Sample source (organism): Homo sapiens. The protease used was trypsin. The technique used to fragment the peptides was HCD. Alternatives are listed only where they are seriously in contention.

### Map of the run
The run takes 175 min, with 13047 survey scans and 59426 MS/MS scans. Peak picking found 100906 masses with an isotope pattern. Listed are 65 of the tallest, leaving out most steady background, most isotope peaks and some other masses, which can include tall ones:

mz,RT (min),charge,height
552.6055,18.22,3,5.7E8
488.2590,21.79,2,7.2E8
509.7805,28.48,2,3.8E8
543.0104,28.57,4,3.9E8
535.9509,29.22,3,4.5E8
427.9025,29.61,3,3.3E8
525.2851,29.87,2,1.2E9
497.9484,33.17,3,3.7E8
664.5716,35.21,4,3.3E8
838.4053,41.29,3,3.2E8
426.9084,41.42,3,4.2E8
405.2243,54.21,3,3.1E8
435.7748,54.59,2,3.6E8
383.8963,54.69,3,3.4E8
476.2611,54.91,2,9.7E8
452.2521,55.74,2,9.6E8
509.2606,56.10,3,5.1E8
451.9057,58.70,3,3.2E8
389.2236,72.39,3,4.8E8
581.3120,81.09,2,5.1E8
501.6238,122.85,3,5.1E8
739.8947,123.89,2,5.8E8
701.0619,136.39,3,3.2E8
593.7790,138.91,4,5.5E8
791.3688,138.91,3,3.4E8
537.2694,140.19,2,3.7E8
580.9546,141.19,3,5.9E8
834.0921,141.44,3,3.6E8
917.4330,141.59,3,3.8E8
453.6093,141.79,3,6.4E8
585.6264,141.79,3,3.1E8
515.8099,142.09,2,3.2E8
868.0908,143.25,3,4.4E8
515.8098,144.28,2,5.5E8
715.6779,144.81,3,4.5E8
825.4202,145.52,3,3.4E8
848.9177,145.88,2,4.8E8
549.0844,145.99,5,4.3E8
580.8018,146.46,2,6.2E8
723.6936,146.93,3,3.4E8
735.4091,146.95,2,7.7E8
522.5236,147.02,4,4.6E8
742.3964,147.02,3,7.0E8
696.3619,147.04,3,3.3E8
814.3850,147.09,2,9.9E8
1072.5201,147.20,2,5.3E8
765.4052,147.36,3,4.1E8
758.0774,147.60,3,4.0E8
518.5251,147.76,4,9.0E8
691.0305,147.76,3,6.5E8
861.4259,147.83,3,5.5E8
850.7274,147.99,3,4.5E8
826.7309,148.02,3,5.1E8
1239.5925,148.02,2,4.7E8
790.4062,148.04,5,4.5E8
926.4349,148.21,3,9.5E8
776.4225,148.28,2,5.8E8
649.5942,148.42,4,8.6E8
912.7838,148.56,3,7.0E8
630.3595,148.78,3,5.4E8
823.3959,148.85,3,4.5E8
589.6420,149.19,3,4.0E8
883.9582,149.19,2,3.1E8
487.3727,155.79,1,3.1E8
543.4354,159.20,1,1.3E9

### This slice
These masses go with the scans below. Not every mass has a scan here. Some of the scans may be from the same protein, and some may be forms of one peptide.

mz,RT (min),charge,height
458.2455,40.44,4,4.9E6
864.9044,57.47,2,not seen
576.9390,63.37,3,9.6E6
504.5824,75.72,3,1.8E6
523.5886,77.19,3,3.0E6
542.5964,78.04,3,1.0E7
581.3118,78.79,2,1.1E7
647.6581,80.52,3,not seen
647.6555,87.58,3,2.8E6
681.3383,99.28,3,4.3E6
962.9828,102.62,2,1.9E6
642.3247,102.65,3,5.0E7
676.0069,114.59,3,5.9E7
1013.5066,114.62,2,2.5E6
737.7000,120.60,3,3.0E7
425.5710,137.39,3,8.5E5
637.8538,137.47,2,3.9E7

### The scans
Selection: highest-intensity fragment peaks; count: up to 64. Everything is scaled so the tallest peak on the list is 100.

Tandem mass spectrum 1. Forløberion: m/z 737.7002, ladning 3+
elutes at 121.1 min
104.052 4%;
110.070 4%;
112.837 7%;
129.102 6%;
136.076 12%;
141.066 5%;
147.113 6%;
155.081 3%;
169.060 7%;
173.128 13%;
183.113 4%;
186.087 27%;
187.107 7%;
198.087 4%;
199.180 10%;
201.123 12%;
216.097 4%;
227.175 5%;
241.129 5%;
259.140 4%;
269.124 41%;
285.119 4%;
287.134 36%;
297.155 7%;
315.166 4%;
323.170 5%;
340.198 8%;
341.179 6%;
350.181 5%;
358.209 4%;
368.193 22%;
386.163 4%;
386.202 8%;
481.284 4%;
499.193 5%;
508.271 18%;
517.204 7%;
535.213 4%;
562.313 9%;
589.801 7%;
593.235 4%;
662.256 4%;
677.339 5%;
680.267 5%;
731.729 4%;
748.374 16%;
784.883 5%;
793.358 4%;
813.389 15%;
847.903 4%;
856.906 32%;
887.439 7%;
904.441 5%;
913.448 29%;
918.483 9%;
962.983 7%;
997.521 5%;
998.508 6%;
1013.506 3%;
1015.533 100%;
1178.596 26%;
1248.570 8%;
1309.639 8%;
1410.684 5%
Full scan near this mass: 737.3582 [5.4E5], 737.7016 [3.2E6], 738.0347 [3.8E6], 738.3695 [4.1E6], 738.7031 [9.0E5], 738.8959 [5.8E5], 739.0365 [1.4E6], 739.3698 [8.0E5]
Candidate sequences:
- ANTVLSGGTTMYPGIADRMQK	high, 99%
Fragment matches:
| m/z | ion |
|---|---|
| 147.113 | y1 |
| 562.313 | y4 |
| 677.339 | y5 |
| 748.374 | y6 |
| 918.483 | y8 |
| 1015.533 | y9 |
| 508.271 | y9++ |
| 1178.596 | y10 |
| 589.801 | y10++ |
| 1309.639 | y11 |
| 1410.684 | y12 |
| 784.883 | y14++ |
| 813.389 | y15++ |
| 856.906 | y16++ |
| 913.448 | y17++ |
| 962.983 | y18++ |
| 1013.506 | y19++ |
| 186.087 | b2 |
| 287.134 | b3 |
| 386.202 | b4 |
| 129.102 | y1-H2O |
| 997.521 | y9-H2O |
| 998.508 | y9-NH3 |
| 847.903 | y16-H2O++ |
| 904.441 | y17-H2O++ |
| 169.060 | b2-NH3 |
| 269.124 | b3-H2O |
| 368.193 | b4-H2O |
| 259.140 | a3 |
| 358.209 | a4 |
| 155.081 | int. PG |
| 173.128 | int. TV-CO |
| 183.113 | int. TV-H2O |
| 198.087 | int. NT-H2O |
| 201.123 | int. TV |
| 216.097 | int. NT |
| 297.155 | int. NTV-H2O |
| 315.166 | int. NTV |
| 104.052 | Imm-M |
| 136.076 | Imm-Y |

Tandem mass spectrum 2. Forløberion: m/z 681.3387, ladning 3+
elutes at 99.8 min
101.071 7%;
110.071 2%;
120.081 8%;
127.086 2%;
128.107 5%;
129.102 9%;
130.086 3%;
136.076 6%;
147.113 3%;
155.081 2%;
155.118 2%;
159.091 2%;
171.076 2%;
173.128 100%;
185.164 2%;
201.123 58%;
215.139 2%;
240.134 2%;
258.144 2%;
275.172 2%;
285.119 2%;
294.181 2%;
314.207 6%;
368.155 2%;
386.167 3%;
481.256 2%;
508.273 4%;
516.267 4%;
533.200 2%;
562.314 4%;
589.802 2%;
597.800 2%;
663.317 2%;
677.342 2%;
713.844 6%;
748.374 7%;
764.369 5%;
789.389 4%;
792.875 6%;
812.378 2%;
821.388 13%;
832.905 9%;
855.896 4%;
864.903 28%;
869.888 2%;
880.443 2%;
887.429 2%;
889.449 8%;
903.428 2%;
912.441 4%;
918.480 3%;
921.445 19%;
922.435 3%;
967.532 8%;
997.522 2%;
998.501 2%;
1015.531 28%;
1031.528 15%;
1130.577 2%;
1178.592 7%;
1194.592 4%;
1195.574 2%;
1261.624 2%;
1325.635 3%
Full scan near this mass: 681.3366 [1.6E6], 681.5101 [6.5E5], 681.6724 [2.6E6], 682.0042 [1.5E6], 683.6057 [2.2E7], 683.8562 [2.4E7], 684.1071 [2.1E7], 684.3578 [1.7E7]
Compared with scan 1, this peptide measures about 169.08 Da lighter. Recurring here: scan 1's y4, y5, y6, y8, y9, y9++, y10 and y10++.
Candidate sequences:
- TVLSGGTTM[Oxidation]YPGIADRMQK	medium, 80%
- TVLSGGTTMYP[Oxidation]GIADRMQK	very low, 20%
Fragment matches for the leading candidate:
| m/z | ion |
|---|---|
| 147.113 | y1 |
| 275.172 | y2 |
| 562.314 | y4 |
| 677.342 | y5 |
| 748.374 | y6 |
| 918.480 | y8 |
| 1015.531 | y9 |
| 508.273 | y9++ |
| 1178.592 | y10 |
| 589.802 | y10++ |
| 1325.635 | y11 |
| 663.317 | y11++ |
| 713.844 | y12++ |
| 764.369 | y13++ |
| 792.875 | y14++ |
| 821.388 | y15++ |
| 864.903 | y16++ |
| 921.445 | y17++ |
| 201.123 | b2 |
| 314.207 | b3 |
| 129.102 | y1-H2O |
| 130.086 | y1-NH3 |
| 258.144 | y2-NH3 |
| 997.522 | y9-H2O |
| 998.501 | y9-NH3 |
| 789.389 | y15-CH4SO++ |
| 812.378 | y15-H2O++ |
| 832.905 | y16-CH4SO++ |
| 855.896 | y16-H2O++ |
| 889.449 | y17-CH4SO++ |
| 912.441 | y17-H2O++ |
| 173.128 | a2 |
| 127.086 | int. PG-CO |
| 155.081 | int. PG |
| 101.071 | Imm-Q |
| 136.076 | Imm-Y |

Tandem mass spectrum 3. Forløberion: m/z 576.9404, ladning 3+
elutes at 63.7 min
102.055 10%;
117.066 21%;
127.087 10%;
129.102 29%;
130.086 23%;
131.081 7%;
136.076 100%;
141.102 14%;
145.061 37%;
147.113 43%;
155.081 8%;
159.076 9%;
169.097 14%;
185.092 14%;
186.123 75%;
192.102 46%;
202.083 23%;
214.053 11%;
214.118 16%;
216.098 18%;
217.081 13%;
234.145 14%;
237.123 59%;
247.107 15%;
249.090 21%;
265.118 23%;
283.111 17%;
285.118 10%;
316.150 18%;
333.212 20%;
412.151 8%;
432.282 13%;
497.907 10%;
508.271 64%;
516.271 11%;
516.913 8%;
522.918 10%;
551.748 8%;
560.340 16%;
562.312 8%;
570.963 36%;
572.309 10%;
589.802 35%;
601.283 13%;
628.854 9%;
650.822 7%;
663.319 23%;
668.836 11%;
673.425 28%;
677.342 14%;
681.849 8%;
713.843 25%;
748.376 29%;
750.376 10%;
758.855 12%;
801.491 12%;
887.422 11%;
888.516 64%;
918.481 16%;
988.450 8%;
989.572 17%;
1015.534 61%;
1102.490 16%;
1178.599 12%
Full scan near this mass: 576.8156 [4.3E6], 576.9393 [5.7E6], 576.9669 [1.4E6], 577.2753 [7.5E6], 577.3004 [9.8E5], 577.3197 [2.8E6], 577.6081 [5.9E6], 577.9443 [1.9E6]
Against scan 1, the neutral mass is about 482.28 Da lighter. Recurring here: that scan's y4, y5, y6, y8, y9, y9++, y10 and y10++.
Candidate sequences:
- SGGTTM[Oxidation]YPGIADRMQK	high, 99%
Fragment matches:
| m/z | ion |
|---|---|
| 147.113 | y1 |
| 562.312 | y4 |
| 677.342 | y5 |
| 748.376 | y6 |
| 918.481 | y8 |
| 1015.534 | y9 |
| 508.271 | y9++ |
| 1178.599 | y10 |
| 589.802 | y10++ |
| 663.319 | y11++ |
| 713.843 | y12++ |
| 145.061 | b2 |
| 202.083 | b3 |
| 129.102 | y1-H2O |
| 130.086 | y1-NH3 |
| 681.849 | y12-CH4SO++ |
| 285.118 | b4-H2O |
| 117.066 | a2 |
| 216.098 | int. GGT |
| 412.151 | int. TM[Oxidation]Y |
| 136.076 | Imm-Y |

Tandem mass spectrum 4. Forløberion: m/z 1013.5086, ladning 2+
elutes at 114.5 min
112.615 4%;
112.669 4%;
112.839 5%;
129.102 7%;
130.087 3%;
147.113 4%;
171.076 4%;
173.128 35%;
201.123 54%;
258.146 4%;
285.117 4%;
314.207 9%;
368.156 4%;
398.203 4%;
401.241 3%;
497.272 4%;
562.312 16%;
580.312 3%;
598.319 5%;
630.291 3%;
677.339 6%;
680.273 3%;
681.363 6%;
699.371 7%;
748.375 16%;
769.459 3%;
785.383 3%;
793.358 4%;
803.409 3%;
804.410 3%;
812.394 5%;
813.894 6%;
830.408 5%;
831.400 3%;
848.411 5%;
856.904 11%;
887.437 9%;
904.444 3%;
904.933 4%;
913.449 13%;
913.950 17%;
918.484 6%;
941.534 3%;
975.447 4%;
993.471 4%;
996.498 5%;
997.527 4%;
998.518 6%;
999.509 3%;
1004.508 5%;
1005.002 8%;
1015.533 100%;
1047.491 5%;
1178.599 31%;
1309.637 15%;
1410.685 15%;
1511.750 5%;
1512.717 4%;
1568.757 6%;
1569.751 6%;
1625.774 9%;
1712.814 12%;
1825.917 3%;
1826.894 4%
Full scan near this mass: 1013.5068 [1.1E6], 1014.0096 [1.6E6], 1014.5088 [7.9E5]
Relative to scan 1, the neutral mass is about 185.08 Da lighter. Recurring here: that scan's y6, y8, y9, y10, y11, y12, y16++ and y17++. Shifted by that mass: scan 1's b4 to 201.123 (b2 here).
Candidate sequences:
- TVLSGGTTMYPGIADRMQK	high, 99%
Fragment matches:
| m/z | ion |
|---|---|
| 147.113 | y1 |
| 562.312 | y4 |
| 677.339 | y5 |
| 748.375 | y6 |
| 918.484 | y8 |
| 1015.533 | y9 |
| 1178.599 | y10 |
| 1309.637 | y11 |
| 1410.685 | y12 |
| 1568.757 | y14 |
| 1625.774 | y15 |
| 1712.814 | y16 |
| 856.904 | y16++ |
| 913.449 | y17++ |
| 201.123 | b2 |
| 314.207 | b3 |
| 401.241 | b4 |
| 848.411 | b9 |
| 129.102 | y1-H2O |
| 130.087 | y1-NH3 |
| 258.146 | y2-NH3 |
| 997.527 | y9-H2O |
| 904.444 | y17-H2O++ |
| 904.933 | y17-NH3++ |
| 497.272 | b6-H2O |
| 598.319 | b7-H2O |
| 699.371 | b8-H2O |
| 830.408 | b9-H2O |
| 993.471 | b10-H2O |
| 173.128 | a2 |
| 1004.508 | prec-H2O++ |
| 1005.002 | prec-NH3++ |
| 913.950 | y17++ isotope |
| 1569.751 | y14 isotope |

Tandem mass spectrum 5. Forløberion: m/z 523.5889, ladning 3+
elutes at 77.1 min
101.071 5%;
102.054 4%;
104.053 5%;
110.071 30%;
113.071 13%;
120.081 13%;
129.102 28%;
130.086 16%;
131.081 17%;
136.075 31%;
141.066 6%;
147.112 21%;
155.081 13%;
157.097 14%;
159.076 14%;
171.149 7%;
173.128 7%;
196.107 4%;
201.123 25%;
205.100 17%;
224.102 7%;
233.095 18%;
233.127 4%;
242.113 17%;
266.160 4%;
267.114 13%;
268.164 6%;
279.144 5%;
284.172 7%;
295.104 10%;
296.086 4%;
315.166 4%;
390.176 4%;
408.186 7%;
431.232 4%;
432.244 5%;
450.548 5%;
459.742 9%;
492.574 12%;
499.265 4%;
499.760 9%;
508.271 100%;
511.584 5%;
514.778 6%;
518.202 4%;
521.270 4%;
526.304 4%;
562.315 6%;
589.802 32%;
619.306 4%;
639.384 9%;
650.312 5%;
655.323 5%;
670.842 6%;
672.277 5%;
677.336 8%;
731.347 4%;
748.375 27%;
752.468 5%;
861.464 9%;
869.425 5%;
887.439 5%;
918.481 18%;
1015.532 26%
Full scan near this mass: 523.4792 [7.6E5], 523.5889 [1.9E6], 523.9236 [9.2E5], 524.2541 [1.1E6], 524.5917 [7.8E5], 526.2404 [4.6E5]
Against scan 4, the neutral mass is about 457.26 Da lighter. Shared peaks include that scan's y1, y4, y5, y6, y8 and y9.
Candidate sequences:
- GTTMYPGIADRMQK	high, 99%
Fragment matches:
| m/z | ion |
|---|---|
| 147.112 | y1 |
| 562.315 | y4 |
| 677.336 | y5 |
| 748.375 | y6 |
| 861.464 | y7 |
| 431.232 | y7++ |
| 918.481 | y8 |
| 459.742 | y8++ |
| 1015.532 | y9 |
| 508.271 | y9++ |
| 589.802 | y10++ |
| 655.323 | y11++ |
| 159.076 | b2 |
| 129.102 | y1-H2O |
| 130.086 | y1-NH3 |
| 731.347 | y6-NH3 |
| 499.265 | y9-H2O++ |
| 499.760 | y9-NH3++ |
| 141.066 | b2-H2O |
| 242.113 | b3-H2O |
| 131.081 | a2 |
| 155.081 | int. PG |
| 205.100 | int. TM-CO |
| 233.095 | int. TM |
| 268.164 | int. PGI |
| 101.071 | Imm-Q |
| 104.053 | Imm-M |
| 136.075 | Imm-Y |

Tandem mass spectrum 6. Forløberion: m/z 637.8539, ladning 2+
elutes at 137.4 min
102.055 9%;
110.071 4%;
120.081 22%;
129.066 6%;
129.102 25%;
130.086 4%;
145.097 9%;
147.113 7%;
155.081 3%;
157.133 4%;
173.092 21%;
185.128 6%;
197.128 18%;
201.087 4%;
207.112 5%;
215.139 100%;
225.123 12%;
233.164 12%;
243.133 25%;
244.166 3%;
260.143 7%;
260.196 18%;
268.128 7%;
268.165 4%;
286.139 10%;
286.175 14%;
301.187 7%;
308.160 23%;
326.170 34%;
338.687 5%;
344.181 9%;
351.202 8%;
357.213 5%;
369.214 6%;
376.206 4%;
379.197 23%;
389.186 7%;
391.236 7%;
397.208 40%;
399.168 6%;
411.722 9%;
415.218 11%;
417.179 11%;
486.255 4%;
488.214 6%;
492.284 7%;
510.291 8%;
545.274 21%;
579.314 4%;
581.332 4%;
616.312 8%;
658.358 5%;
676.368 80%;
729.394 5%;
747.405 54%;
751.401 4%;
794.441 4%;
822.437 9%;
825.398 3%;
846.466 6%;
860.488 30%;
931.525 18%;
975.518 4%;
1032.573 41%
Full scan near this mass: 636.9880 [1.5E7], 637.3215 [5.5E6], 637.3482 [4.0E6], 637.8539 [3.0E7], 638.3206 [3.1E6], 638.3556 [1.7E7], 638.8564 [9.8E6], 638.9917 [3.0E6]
Candidate sequences:
- EITALAPSTMKI	high, 99%
Fragment matches:
| m/z | ion |
|---|---|
| 260.196 | y2 |
| 391.236 | y3 |
| 492.284 | y4 |
| 579.314 | y5 |
| 676.368 | y6 |
| 338.687 | y6++ |
| 747.405 | y7 |
| 860.488 | y8 |
| 931.525 | y9 |
| 1032.573 | y10 |
| 243.133 | b2 |
| 344.181 | b3 |
| 415.218 | b4 |
| 658.358 | y6-H2O |
| 729.394 | y7-H2O |
| 225.123 | b2-H2O |
| 326.170 | b3-H2O |
| 397.208 | b4-H2O |
| 510.291 | b5-H2O |
| 581.332 | b6-H2O |
| 102.055 | a1 |
| 215.139 | a2 |
| 145.097 | int. TA-CO |
| 155.081 | int. TA-H2O |
| 157.133 | int. AL-CO |
| 173.092 | int. TA |
| 185.128 | int. AL |
| 260.143 | int. MK |
| 268.128 | int. PST-H2O |
| 268.165 | int. ITA-H2O |
| 286.139 | int. PST |
| 286.175 | int. ITA |
| 357.213 | int. TALA |
| 369.214 | int. LAPS |
| 417.179 | int. PSTM |
| 545.274 | int. PSTMK |

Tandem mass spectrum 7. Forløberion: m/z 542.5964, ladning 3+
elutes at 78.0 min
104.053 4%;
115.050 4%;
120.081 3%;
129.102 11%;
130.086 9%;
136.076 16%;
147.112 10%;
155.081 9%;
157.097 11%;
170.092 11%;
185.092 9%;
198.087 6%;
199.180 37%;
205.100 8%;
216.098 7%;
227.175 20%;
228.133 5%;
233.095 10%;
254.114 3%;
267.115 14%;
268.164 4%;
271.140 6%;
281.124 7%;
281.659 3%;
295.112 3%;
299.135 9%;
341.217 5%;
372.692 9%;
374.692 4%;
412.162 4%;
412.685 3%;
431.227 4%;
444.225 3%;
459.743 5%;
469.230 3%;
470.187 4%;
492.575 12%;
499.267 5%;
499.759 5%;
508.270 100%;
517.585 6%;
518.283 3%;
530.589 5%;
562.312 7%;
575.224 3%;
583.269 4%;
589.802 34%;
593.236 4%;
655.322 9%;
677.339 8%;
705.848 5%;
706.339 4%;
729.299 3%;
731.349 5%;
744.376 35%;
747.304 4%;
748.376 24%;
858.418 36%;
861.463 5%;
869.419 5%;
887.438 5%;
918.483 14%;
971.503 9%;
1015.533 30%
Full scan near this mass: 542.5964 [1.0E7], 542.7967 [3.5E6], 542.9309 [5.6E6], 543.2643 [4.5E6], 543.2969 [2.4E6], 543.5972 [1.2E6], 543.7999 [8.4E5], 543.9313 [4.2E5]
Relative to scan 5, the neutral mass is about 57.02 Da heavier. Shared peaks include scan 5's y6, y7, y8, y8++, y9, y9++, y10++ and y11++. Moved by the same mass: scan 5's b2 to 216.098 (b3 here).
Candidate sequences:
- GGTTMYPGIADRMQK	high, 99%
Fragment matches:
| m/z | ion |
|---|---|
| 147.112 | y1 |
| 562.312 | y4 |
| 281.659 | y4++ |
| 677.339 | y5 |
| 748.376 | y6 |
| 374.692 | y6++ |
| 861.463 | y7 |
| 918.483 | y8 |
| 459.743 | y8++ |
| 1015.533 | y9 |
| 508.270 | y9++ |
| 589.802 | y10++ |
| 655.322 | y11++ |
| 705.848 | y12++ |
| 115.050 | b2 |
| 216.098 | b3 |
| 129.102 | y1-H2O |
| 130.086 | y1-NH3 |
| 731.349 | y6-NH3 |
| 499.267 | y9-H2O++ |
| 499.759 | y9-NH3++ |
| 198.087 | b3-H2O |
| 299.135 | b4-H2O |
| 593.236 | b6-H2O |
| 155.081 | int. PG |
| 205.100 | int. TM-CO |
| 233.095 | int. TM |
| 267.115 | int. MY-CO |
| 268.164 | int. PGI |
| 295.112 | int. MY |
| 431.227 | int. YPGI |
| 104.053 | Imm-M |
| 136.076 | Imm-Y |

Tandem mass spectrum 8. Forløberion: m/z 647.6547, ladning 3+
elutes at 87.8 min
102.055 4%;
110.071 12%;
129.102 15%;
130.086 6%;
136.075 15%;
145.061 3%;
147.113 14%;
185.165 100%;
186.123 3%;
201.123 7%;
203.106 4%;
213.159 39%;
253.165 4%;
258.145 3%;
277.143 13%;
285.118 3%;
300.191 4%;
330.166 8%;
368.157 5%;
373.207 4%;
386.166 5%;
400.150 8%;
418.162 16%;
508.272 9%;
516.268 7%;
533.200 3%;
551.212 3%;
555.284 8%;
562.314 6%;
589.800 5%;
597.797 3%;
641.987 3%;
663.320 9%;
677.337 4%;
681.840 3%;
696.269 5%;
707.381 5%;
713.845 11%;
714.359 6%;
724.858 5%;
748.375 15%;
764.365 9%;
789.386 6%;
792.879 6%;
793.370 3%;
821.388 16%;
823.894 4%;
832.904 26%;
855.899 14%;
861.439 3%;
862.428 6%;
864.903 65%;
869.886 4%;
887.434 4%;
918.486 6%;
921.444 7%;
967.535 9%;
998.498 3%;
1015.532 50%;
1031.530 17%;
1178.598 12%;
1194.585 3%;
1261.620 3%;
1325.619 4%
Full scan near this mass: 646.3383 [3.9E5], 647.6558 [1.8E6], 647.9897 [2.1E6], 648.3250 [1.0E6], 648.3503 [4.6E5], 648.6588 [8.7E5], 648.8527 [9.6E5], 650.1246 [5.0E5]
Against scan 3, the neutral mass is about 212.14 Da heavier. Shared peaks include scan 3's y6, y8, y9, y9++, y10, y10++, y11++ and y12++.
Candidate sequences:
- VLSGGTTM[Oxidation]YPGIADRMQK	fairly high, 95%
Fragment matches:
| m/z | ion |
|---|---|
| 147.113 | y1 |
| 562.314 | y4 |
| 677.337 | y5 |
| 748.375 | y6 |
| 918.486 | y8 |
| 1015.532 | y9 |
| 508.272 | y9++ |
| 1178.598 | y10 |
| 589.800 | y10++ |
| 1325.619 | y11 |
| 663.320 | y11++ |
| 713.845 | y12++ |
| 764.365 | y13++ |
| 792.879 | y14++ |
| 821.388 | y15++ |
| 864.903 | y16++ |
| 921.444 | y17++ |
| 213.159 | b2 |
| 300.191 | b3 |
| 129.102 | y1-H2O |
| 130.086 | y1-NH3 |
| 258.145 | y2-NH3 |
| 330.166 | y5-H2O++ |
| 998.498 | y9-NH3 |
| 681.840 | y12-CH4SO++ |
| 789.386 | y15-CH4SO++ |
| 832.904 | y16-CH4SO++ |
| 855.899 | y16-H2O++ |
| 862.428 | b9-CH4SO |
| 185.165 | a2 |
| 641.987 | prec-NH3+++ |
| 145.061 | int. SG |
| 201.123 | int. LS |
| 136.075 | Imm-Y |

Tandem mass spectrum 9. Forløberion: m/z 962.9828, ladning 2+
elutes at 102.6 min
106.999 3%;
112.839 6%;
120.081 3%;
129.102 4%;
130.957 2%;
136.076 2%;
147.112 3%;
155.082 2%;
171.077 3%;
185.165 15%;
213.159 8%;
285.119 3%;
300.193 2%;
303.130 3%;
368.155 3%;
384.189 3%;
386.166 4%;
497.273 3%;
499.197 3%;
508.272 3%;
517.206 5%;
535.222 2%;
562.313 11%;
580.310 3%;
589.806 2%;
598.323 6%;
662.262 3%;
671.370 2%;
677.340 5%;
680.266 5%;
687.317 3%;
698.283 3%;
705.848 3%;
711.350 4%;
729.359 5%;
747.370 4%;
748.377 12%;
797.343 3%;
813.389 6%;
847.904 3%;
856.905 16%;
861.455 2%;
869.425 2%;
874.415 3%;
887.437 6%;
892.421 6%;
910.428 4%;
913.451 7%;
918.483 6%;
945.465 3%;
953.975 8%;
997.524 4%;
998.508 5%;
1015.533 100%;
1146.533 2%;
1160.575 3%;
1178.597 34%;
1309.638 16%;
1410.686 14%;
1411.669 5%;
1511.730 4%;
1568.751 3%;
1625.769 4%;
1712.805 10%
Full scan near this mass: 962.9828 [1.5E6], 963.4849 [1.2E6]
Compared with scan 8, the neutral mass is about 15.99 Da lighter. The peaks in common include that scan's y4, y5, y6, y8, y9, y9++, y10 and y10++. Shifted by that mass, divided by the ion's charge: scan 8's y11 to 1309.638, y12++ to 705.848, y15++ to 813.389, y16++ to 856.905, y17++ to 913.451.
Candidate sequences:
- VLSGGTTMYPGIADRMQK	high, 99%
Fragment matches:
| m/z | ion |
|---|---|
| 147.112 | y1 |
| 562.313 | y4 |
| 677.340 | y5 |
| 748.377 | y6 |
| 861.455 | y7 |
| 918.483 | y8 |
| 1015.533 | y9 |
| 508.272 | y9++ |
| 1178.597 | y10 |
| 589.806 | y10++ |
| 1309.638 | y11 |
| 1410.686 | y12 |
| 705.848 | y12++ |
| 1511.730 | y13 |
| 1568.751 | y14 |
| 1625.769 | y15 |
| 813.389 | y15++ |
| 1712.805 | y16 |
| 856.905 | y16++ |
| 913.451 | y17++ |
| 213.159 | b2 |
| 300.193 | b3 |
| 747.370 | b8 |
| 910.428 | b9 |
| 129.102 | y1-H2O |
| 997.524 | y9-H2O |
| 998.508 | y9-NH3 |
| 1160.575 | y10-H2O |
| 847.904 | y16-H2O++ |
| 497.273 | b6-H2O |
| 598.323 | b7-H2O |
| 729.359 | b8-H2O |
| 892.421 | b9-H2O |
| 185.165 | a2 |
| 953.975 | prec-H2O++ |
| 155.082 | int. PG |
| 303.130 | int. SGGT |
| 136.076 | Imm-Y |

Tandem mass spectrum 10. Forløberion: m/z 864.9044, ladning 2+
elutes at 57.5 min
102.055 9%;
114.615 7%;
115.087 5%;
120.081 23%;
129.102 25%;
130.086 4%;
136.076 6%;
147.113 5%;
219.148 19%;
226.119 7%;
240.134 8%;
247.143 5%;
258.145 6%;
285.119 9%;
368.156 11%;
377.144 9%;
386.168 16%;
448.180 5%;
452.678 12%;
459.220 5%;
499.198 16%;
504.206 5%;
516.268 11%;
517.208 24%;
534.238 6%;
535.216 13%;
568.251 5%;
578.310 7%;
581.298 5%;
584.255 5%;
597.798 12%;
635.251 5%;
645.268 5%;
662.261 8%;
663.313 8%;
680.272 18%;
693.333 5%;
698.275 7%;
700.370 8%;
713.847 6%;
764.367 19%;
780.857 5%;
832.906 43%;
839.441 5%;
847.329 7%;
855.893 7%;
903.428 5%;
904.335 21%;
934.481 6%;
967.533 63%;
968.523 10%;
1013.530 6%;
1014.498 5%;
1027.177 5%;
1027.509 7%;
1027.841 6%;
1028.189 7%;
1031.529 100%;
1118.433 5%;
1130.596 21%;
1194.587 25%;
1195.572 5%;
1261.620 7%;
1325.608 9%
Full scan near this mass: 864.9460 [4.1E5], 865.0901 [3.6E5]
The same neutral mass as scan 3, in a different charge state, but 6 min earlier. A modification may sit on another residue here, which would move the fragments between the two sites. The peaks in common include that scan's y1, y11++ and y12++.
Candidate sequences:
- SGGTTMYPGIADRM[Oxidation]QK	high, 99%
Fragment matches:
| m/z | ion |
|---|---|
| 147.113 | y1 |
| 578.310 | y4 |
| 693.333 | y5 |
| 764.367 | y6 |
| 934.481 | y8 |
| 1031.529 | y9 |
| 516.268 | y9++ |
| 1194.587 | y10 |
| 597.798 | y10++ |
| 1325.608 | y11 |
| 663.313 | y11++ |
| 713.847 | y12++ |
| 535.216 | b6 |
| 698.275 | b7 |
| 129.102 | y1-H2O |
| 130.086 | y1-NH3 |
| 258.145 | y2-NH3 |
| 700.370 | y6-CH4SO |
| 459.220 | y8-NH3++ |
| 967.533 | y9-CH4SO |
| 1013.530 | y9-H2O |
| 1014.498 | y9-NH3 |
| 1130.596 | y10-CH4SO |
| 285.119 | b4-H2O |
| 386.168 | b5-H2O |
| 517.208 | b6-H2O |
| 680.272 | b7-H2O |
| 832.906 | prec-CH4SO++ |
| 855.893 | prec-H2O++ |
| 136.076 | Imm-Y |

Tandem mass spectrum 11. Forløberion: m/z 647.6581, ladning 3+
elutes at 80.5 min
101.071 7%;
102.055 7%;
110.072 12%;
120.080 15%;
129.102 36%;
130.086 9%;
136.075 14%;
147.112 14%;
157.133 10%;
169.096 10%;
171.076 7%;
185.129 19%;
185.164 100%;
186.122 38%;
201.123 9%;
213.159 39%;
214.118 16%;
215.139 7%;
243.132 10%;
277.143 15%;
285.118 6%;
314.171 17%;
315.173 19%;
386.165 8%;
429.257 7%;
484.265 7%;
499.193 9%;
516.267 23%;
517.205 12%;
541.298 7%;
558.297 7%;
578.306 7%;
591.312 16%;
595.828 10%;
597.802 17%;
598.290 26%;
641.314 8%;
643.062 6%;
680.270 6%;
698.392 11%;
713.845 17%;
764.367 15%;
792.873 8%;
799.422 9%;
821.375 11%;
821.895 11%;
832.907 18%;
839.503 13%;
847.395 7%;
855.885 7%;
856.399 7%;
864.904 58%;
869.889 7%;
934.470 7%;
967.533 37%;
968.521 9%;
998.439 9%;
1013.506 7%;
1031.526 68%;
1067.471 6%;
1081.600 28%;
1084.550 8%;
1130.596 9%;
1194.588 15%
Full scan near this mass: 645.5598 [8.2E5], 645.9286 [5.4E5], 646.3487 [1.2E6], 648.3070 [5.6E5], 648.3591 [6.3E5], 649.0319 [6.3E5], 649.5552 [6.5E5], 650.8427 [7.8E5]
Same precursor as scan 8, but 7 min earlier. A modification may sit on another residue here, which would move the fragments between the two sites. Recurring here: that scan's b2, y1, y12++, y14++, y15++ and y16++.
Candidate sequences:
- VLSGGTTMYPGIADRM[Oxidation]QK	high, 98%
Fragment matches:
| m/z | ion |
|---|---|
| 147.112 | y1 |
| 578.306 | y4 |
| 764.367 | y6 |
| 934.470 | y8 |
| 1031.526 | y9 |
| 516.267 | y9++ |
| 1194.588 | y10 |
| 597.802 | y10++ |
| 713.845 | y12++ |
| 792.873 | y14++ |
| 821.375 | y15++ |
| 864.904 | y16++ |
| 213.159 | b2 |
| 129.102 | y1-H2O |
| 130.086 | y1-NH3 |
| 967.533 | y9-CH4SO |
| 1013.506 | y9-H2O |
| 484.265 | y9-CH4SO++ |
| 1130.596 | y10-CH4SO |
| 832.907 | y16-CH4SO++ |
| 855.885 | y16-H2O++ |
| 856.399 | y16-NH3++ |
| 185.164 | a2 |
| 157.133 | int. IA-CO |
| 185.129 | int. IA |
| 201.123 | int. LS |
| 101.071 | Imm-Q |
| 136.075 | Imm-Y |

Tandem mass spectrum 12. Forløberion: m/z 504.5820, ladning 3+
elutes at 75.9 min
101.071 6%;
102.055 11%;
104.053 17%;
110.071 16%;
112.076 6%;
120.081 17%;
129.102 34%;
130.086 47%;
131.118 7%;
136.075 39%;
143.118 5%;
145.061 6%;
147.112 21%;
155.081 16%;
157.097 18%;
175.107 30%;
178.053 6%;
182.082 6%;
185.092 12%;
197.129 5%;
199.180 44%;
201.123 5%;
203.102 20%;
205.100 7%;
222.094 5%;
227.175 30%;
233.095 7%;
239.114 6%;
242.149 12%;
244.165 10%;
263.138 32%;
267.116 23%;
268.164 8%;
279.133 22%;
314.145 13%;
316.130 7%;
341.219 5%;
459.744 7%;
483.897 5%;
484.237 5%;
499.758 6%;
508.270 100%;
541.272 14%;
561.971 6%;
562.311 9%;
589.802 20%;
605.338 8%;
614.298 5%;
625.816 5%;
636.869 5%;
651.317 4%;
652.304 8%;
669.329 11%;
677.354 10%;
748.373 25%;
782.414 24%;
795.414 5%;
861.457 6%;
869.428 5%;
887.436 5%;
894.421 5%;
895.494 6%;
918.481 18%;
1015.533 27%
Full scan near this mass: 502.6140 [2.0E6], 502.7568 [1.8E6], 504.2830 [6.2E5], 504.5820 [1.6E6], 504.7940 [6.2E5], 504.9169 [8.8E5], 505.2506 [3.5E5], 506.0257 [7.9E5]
Against scan 5, this peptide measures about 57.02 Da lighter. Recurring here: that scan's y4, y6, y7, y8, y8++, y9, y9++ and y10++.
Candidate sequences:
- TTMYPGIADRMQK	high, 99%
Fragment matches:
| m/z | ion |
|---|---|
| 147.112 | y1 |
| 562.311 | y4 |
| 748.373 | y6 |
| 861.457 | y7 |
| 918.481 | y8 |
| 459.744 | y8++ |
| 1015.533 | y9 |
| 508.270 | y9++ |
| 589.802 | y10++ |
| 203.102 | b2 |
| 129.102 | y1-H2O |
| 130.086 | y1-NH3 |
| 499.758 | y9-NH3++ |
| 185.092 | b2-H2O |
| 316.130 | b3-H2O |
| 175.107 | a2 |
| 155.081 | int. PG |
| 205.100 | int. TM-CO |
| 233.095 | int. TM |
| 242.149 | int. GIA |
| 268.164 | int. PGI |
| 101.071 | Imm-Q |
| 104.053 | Imm-M |
| 136.075 | Imm-Y |

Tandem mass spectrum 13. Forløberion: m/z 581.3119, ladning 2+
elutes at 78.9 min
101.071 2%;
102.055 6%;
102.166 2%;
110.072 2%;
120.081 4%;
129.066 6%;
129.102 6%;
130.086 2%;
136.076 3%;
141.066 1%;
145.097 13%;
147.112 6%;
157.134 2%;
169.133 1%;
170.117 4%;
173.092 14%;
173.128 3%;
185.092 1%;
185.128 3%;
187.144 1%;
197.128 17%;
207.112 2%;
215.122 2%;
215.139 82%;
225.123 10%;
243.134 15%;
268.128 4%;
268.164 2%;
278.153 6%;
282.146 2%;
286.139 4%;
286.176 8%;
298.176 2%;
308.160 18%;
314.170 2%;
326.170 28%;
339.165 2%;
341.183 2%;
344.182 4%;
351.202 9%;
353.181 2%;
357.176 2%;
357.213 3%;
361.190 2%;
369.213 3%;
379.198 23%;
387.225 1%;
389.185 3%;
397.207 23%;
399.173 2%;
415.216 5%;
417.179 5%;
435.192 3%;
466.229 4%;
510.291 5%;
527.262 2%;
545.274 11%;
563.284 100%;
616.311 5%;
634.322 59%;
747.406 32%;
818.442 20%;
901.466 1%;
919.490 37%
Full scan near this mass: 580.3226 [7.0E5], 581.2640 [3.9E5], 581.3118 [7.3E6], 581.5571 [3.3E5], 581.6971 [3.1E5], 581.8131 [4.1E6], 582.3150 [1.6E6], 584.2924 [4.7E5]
Relative to scan 6, the neutral mass is about 113.08 Da lighter. Shared peaks include scan 6's b2, b3 and b4. Shifted by that mass: that scan's y2 to 147.112 (y1 here), y3 to 278.153 (y2 here), y4 to 379.198 (y3 here), y5 to 466.229 (y4 here), y6 to 563.284 (y5 here).
Candidate sequences:
- EITALAPSTMK	high, 99%
Fragment matches:
| m/z | ion |
|---|---|
| 147.112 | y1 |
| 278.153 | y2 |
| 379.198 | y3 |
| 466.229 | y4 |
| 563.284 | y5 |
| 282.146 | y5++ |
| 634.322 | y6 |
| 747.406 | y7 |
| 818.442 | y8 |
| 919.490 | y9 |
| 243.134 | b2 |
| 344.182 | b3 |
| 415.216 | b4 |
| 129.102 | y1-H2O |
| 130.086 | y1-NH3 |
| 361.190 | y3-H2O |
| 545.274 | y5-H2O |
| 616.311 | y6-H2O |
| 225.123 | b2-H2O |
| 326.170 | b3-H2O |
| 397.207 | b4-H2O |
| 510.291 | b5-H2O |
| 102.055 | a1 |
| 215.139 | a2 |
| 387.225 | a4 |
| 145.097 | int. TA-CO |
| 157.134 | int. AL-CO |
| 173.092 | int. TA |
| 185.092 | int. PS |
| 185.128 | int. AL |
| 268.128 | int. PST-H2O |
| 268.164 | int. ITA-H2O |
| 286.139 | int. PST |
| 286.176 | int. ITA |
| 357.176 | int. APST |
| 357.213 | int. TALA |
| 369.213 | int. LAPS |
| 417.179 | int. PSTM |

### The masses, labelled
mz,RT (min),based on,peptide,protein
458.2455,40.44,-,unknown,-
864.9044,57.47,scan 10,SGGTTMYPGIADRM[Oxidation]QK,ACTG1 (or a close relative)
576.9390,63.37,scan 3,SGGTTM[Oxidation]YPGIADRMQK,ACTG1 (or a close relative)
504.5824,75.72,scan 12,TTMYPGIADRMQK,ACTG1 (or a close relative)
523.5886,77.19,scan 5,GTTMYPGIADRMQK,ACTG1 (or a close relative)
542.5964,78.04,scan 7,GGTTMYPGIADRMQK,ACTG1 (or a close relative)
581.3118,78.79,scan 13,EITALAPSTMK,ACTG1 (or a close relative)
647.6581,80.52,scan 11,VLSGGTTMYPGIADRM[Oxidation]QK,ACTG1 (or a close relative)
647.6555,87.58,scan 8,VLSGGTTM[Oxidation]YPGIADRMQK,ACTG1 (or a close relative)
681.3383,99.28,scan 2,TVLSGGTTM[Oxidation]YPGIADRMQK (site uncertain),ACTG1 (or a close relative)
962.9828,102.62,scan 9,VLSGGTTMYPGIADRMQK,ACTG1 (or a close relative)
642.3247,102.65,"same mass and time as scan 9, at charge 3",VLSGGTTMYPGIADRMQK,ACTG1 (or a close relative)
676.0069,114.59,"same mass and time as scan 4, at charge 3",TVLSGGTTMYPGIADRMQK,ACTG1 (or a close relative)
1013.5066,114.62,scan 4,TVLSGGTTMYPGIADRMQK,ACTG1 (or a close relative)
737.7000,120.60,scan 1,ANTVLSGGTTMYPGIADRMQK,ACTG1 (or a close relative)
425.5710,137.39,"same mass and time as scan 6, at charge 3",EITALAPSTMKI,ACTG1 (or a close relative)
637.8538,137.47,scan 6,EITALAPSTMKI,ACTG1 (or a close relative)

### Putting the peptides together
- Scans 1, 2, 3, 4, 5, 6, 7, 8, 9, 10, 11, 12 and 13: 9 peptides of Actin, cytoplasmic 2 (ACTG1, P63261). These scans cover residues 295-327 of its 375 residues. Each could also come from a close relative.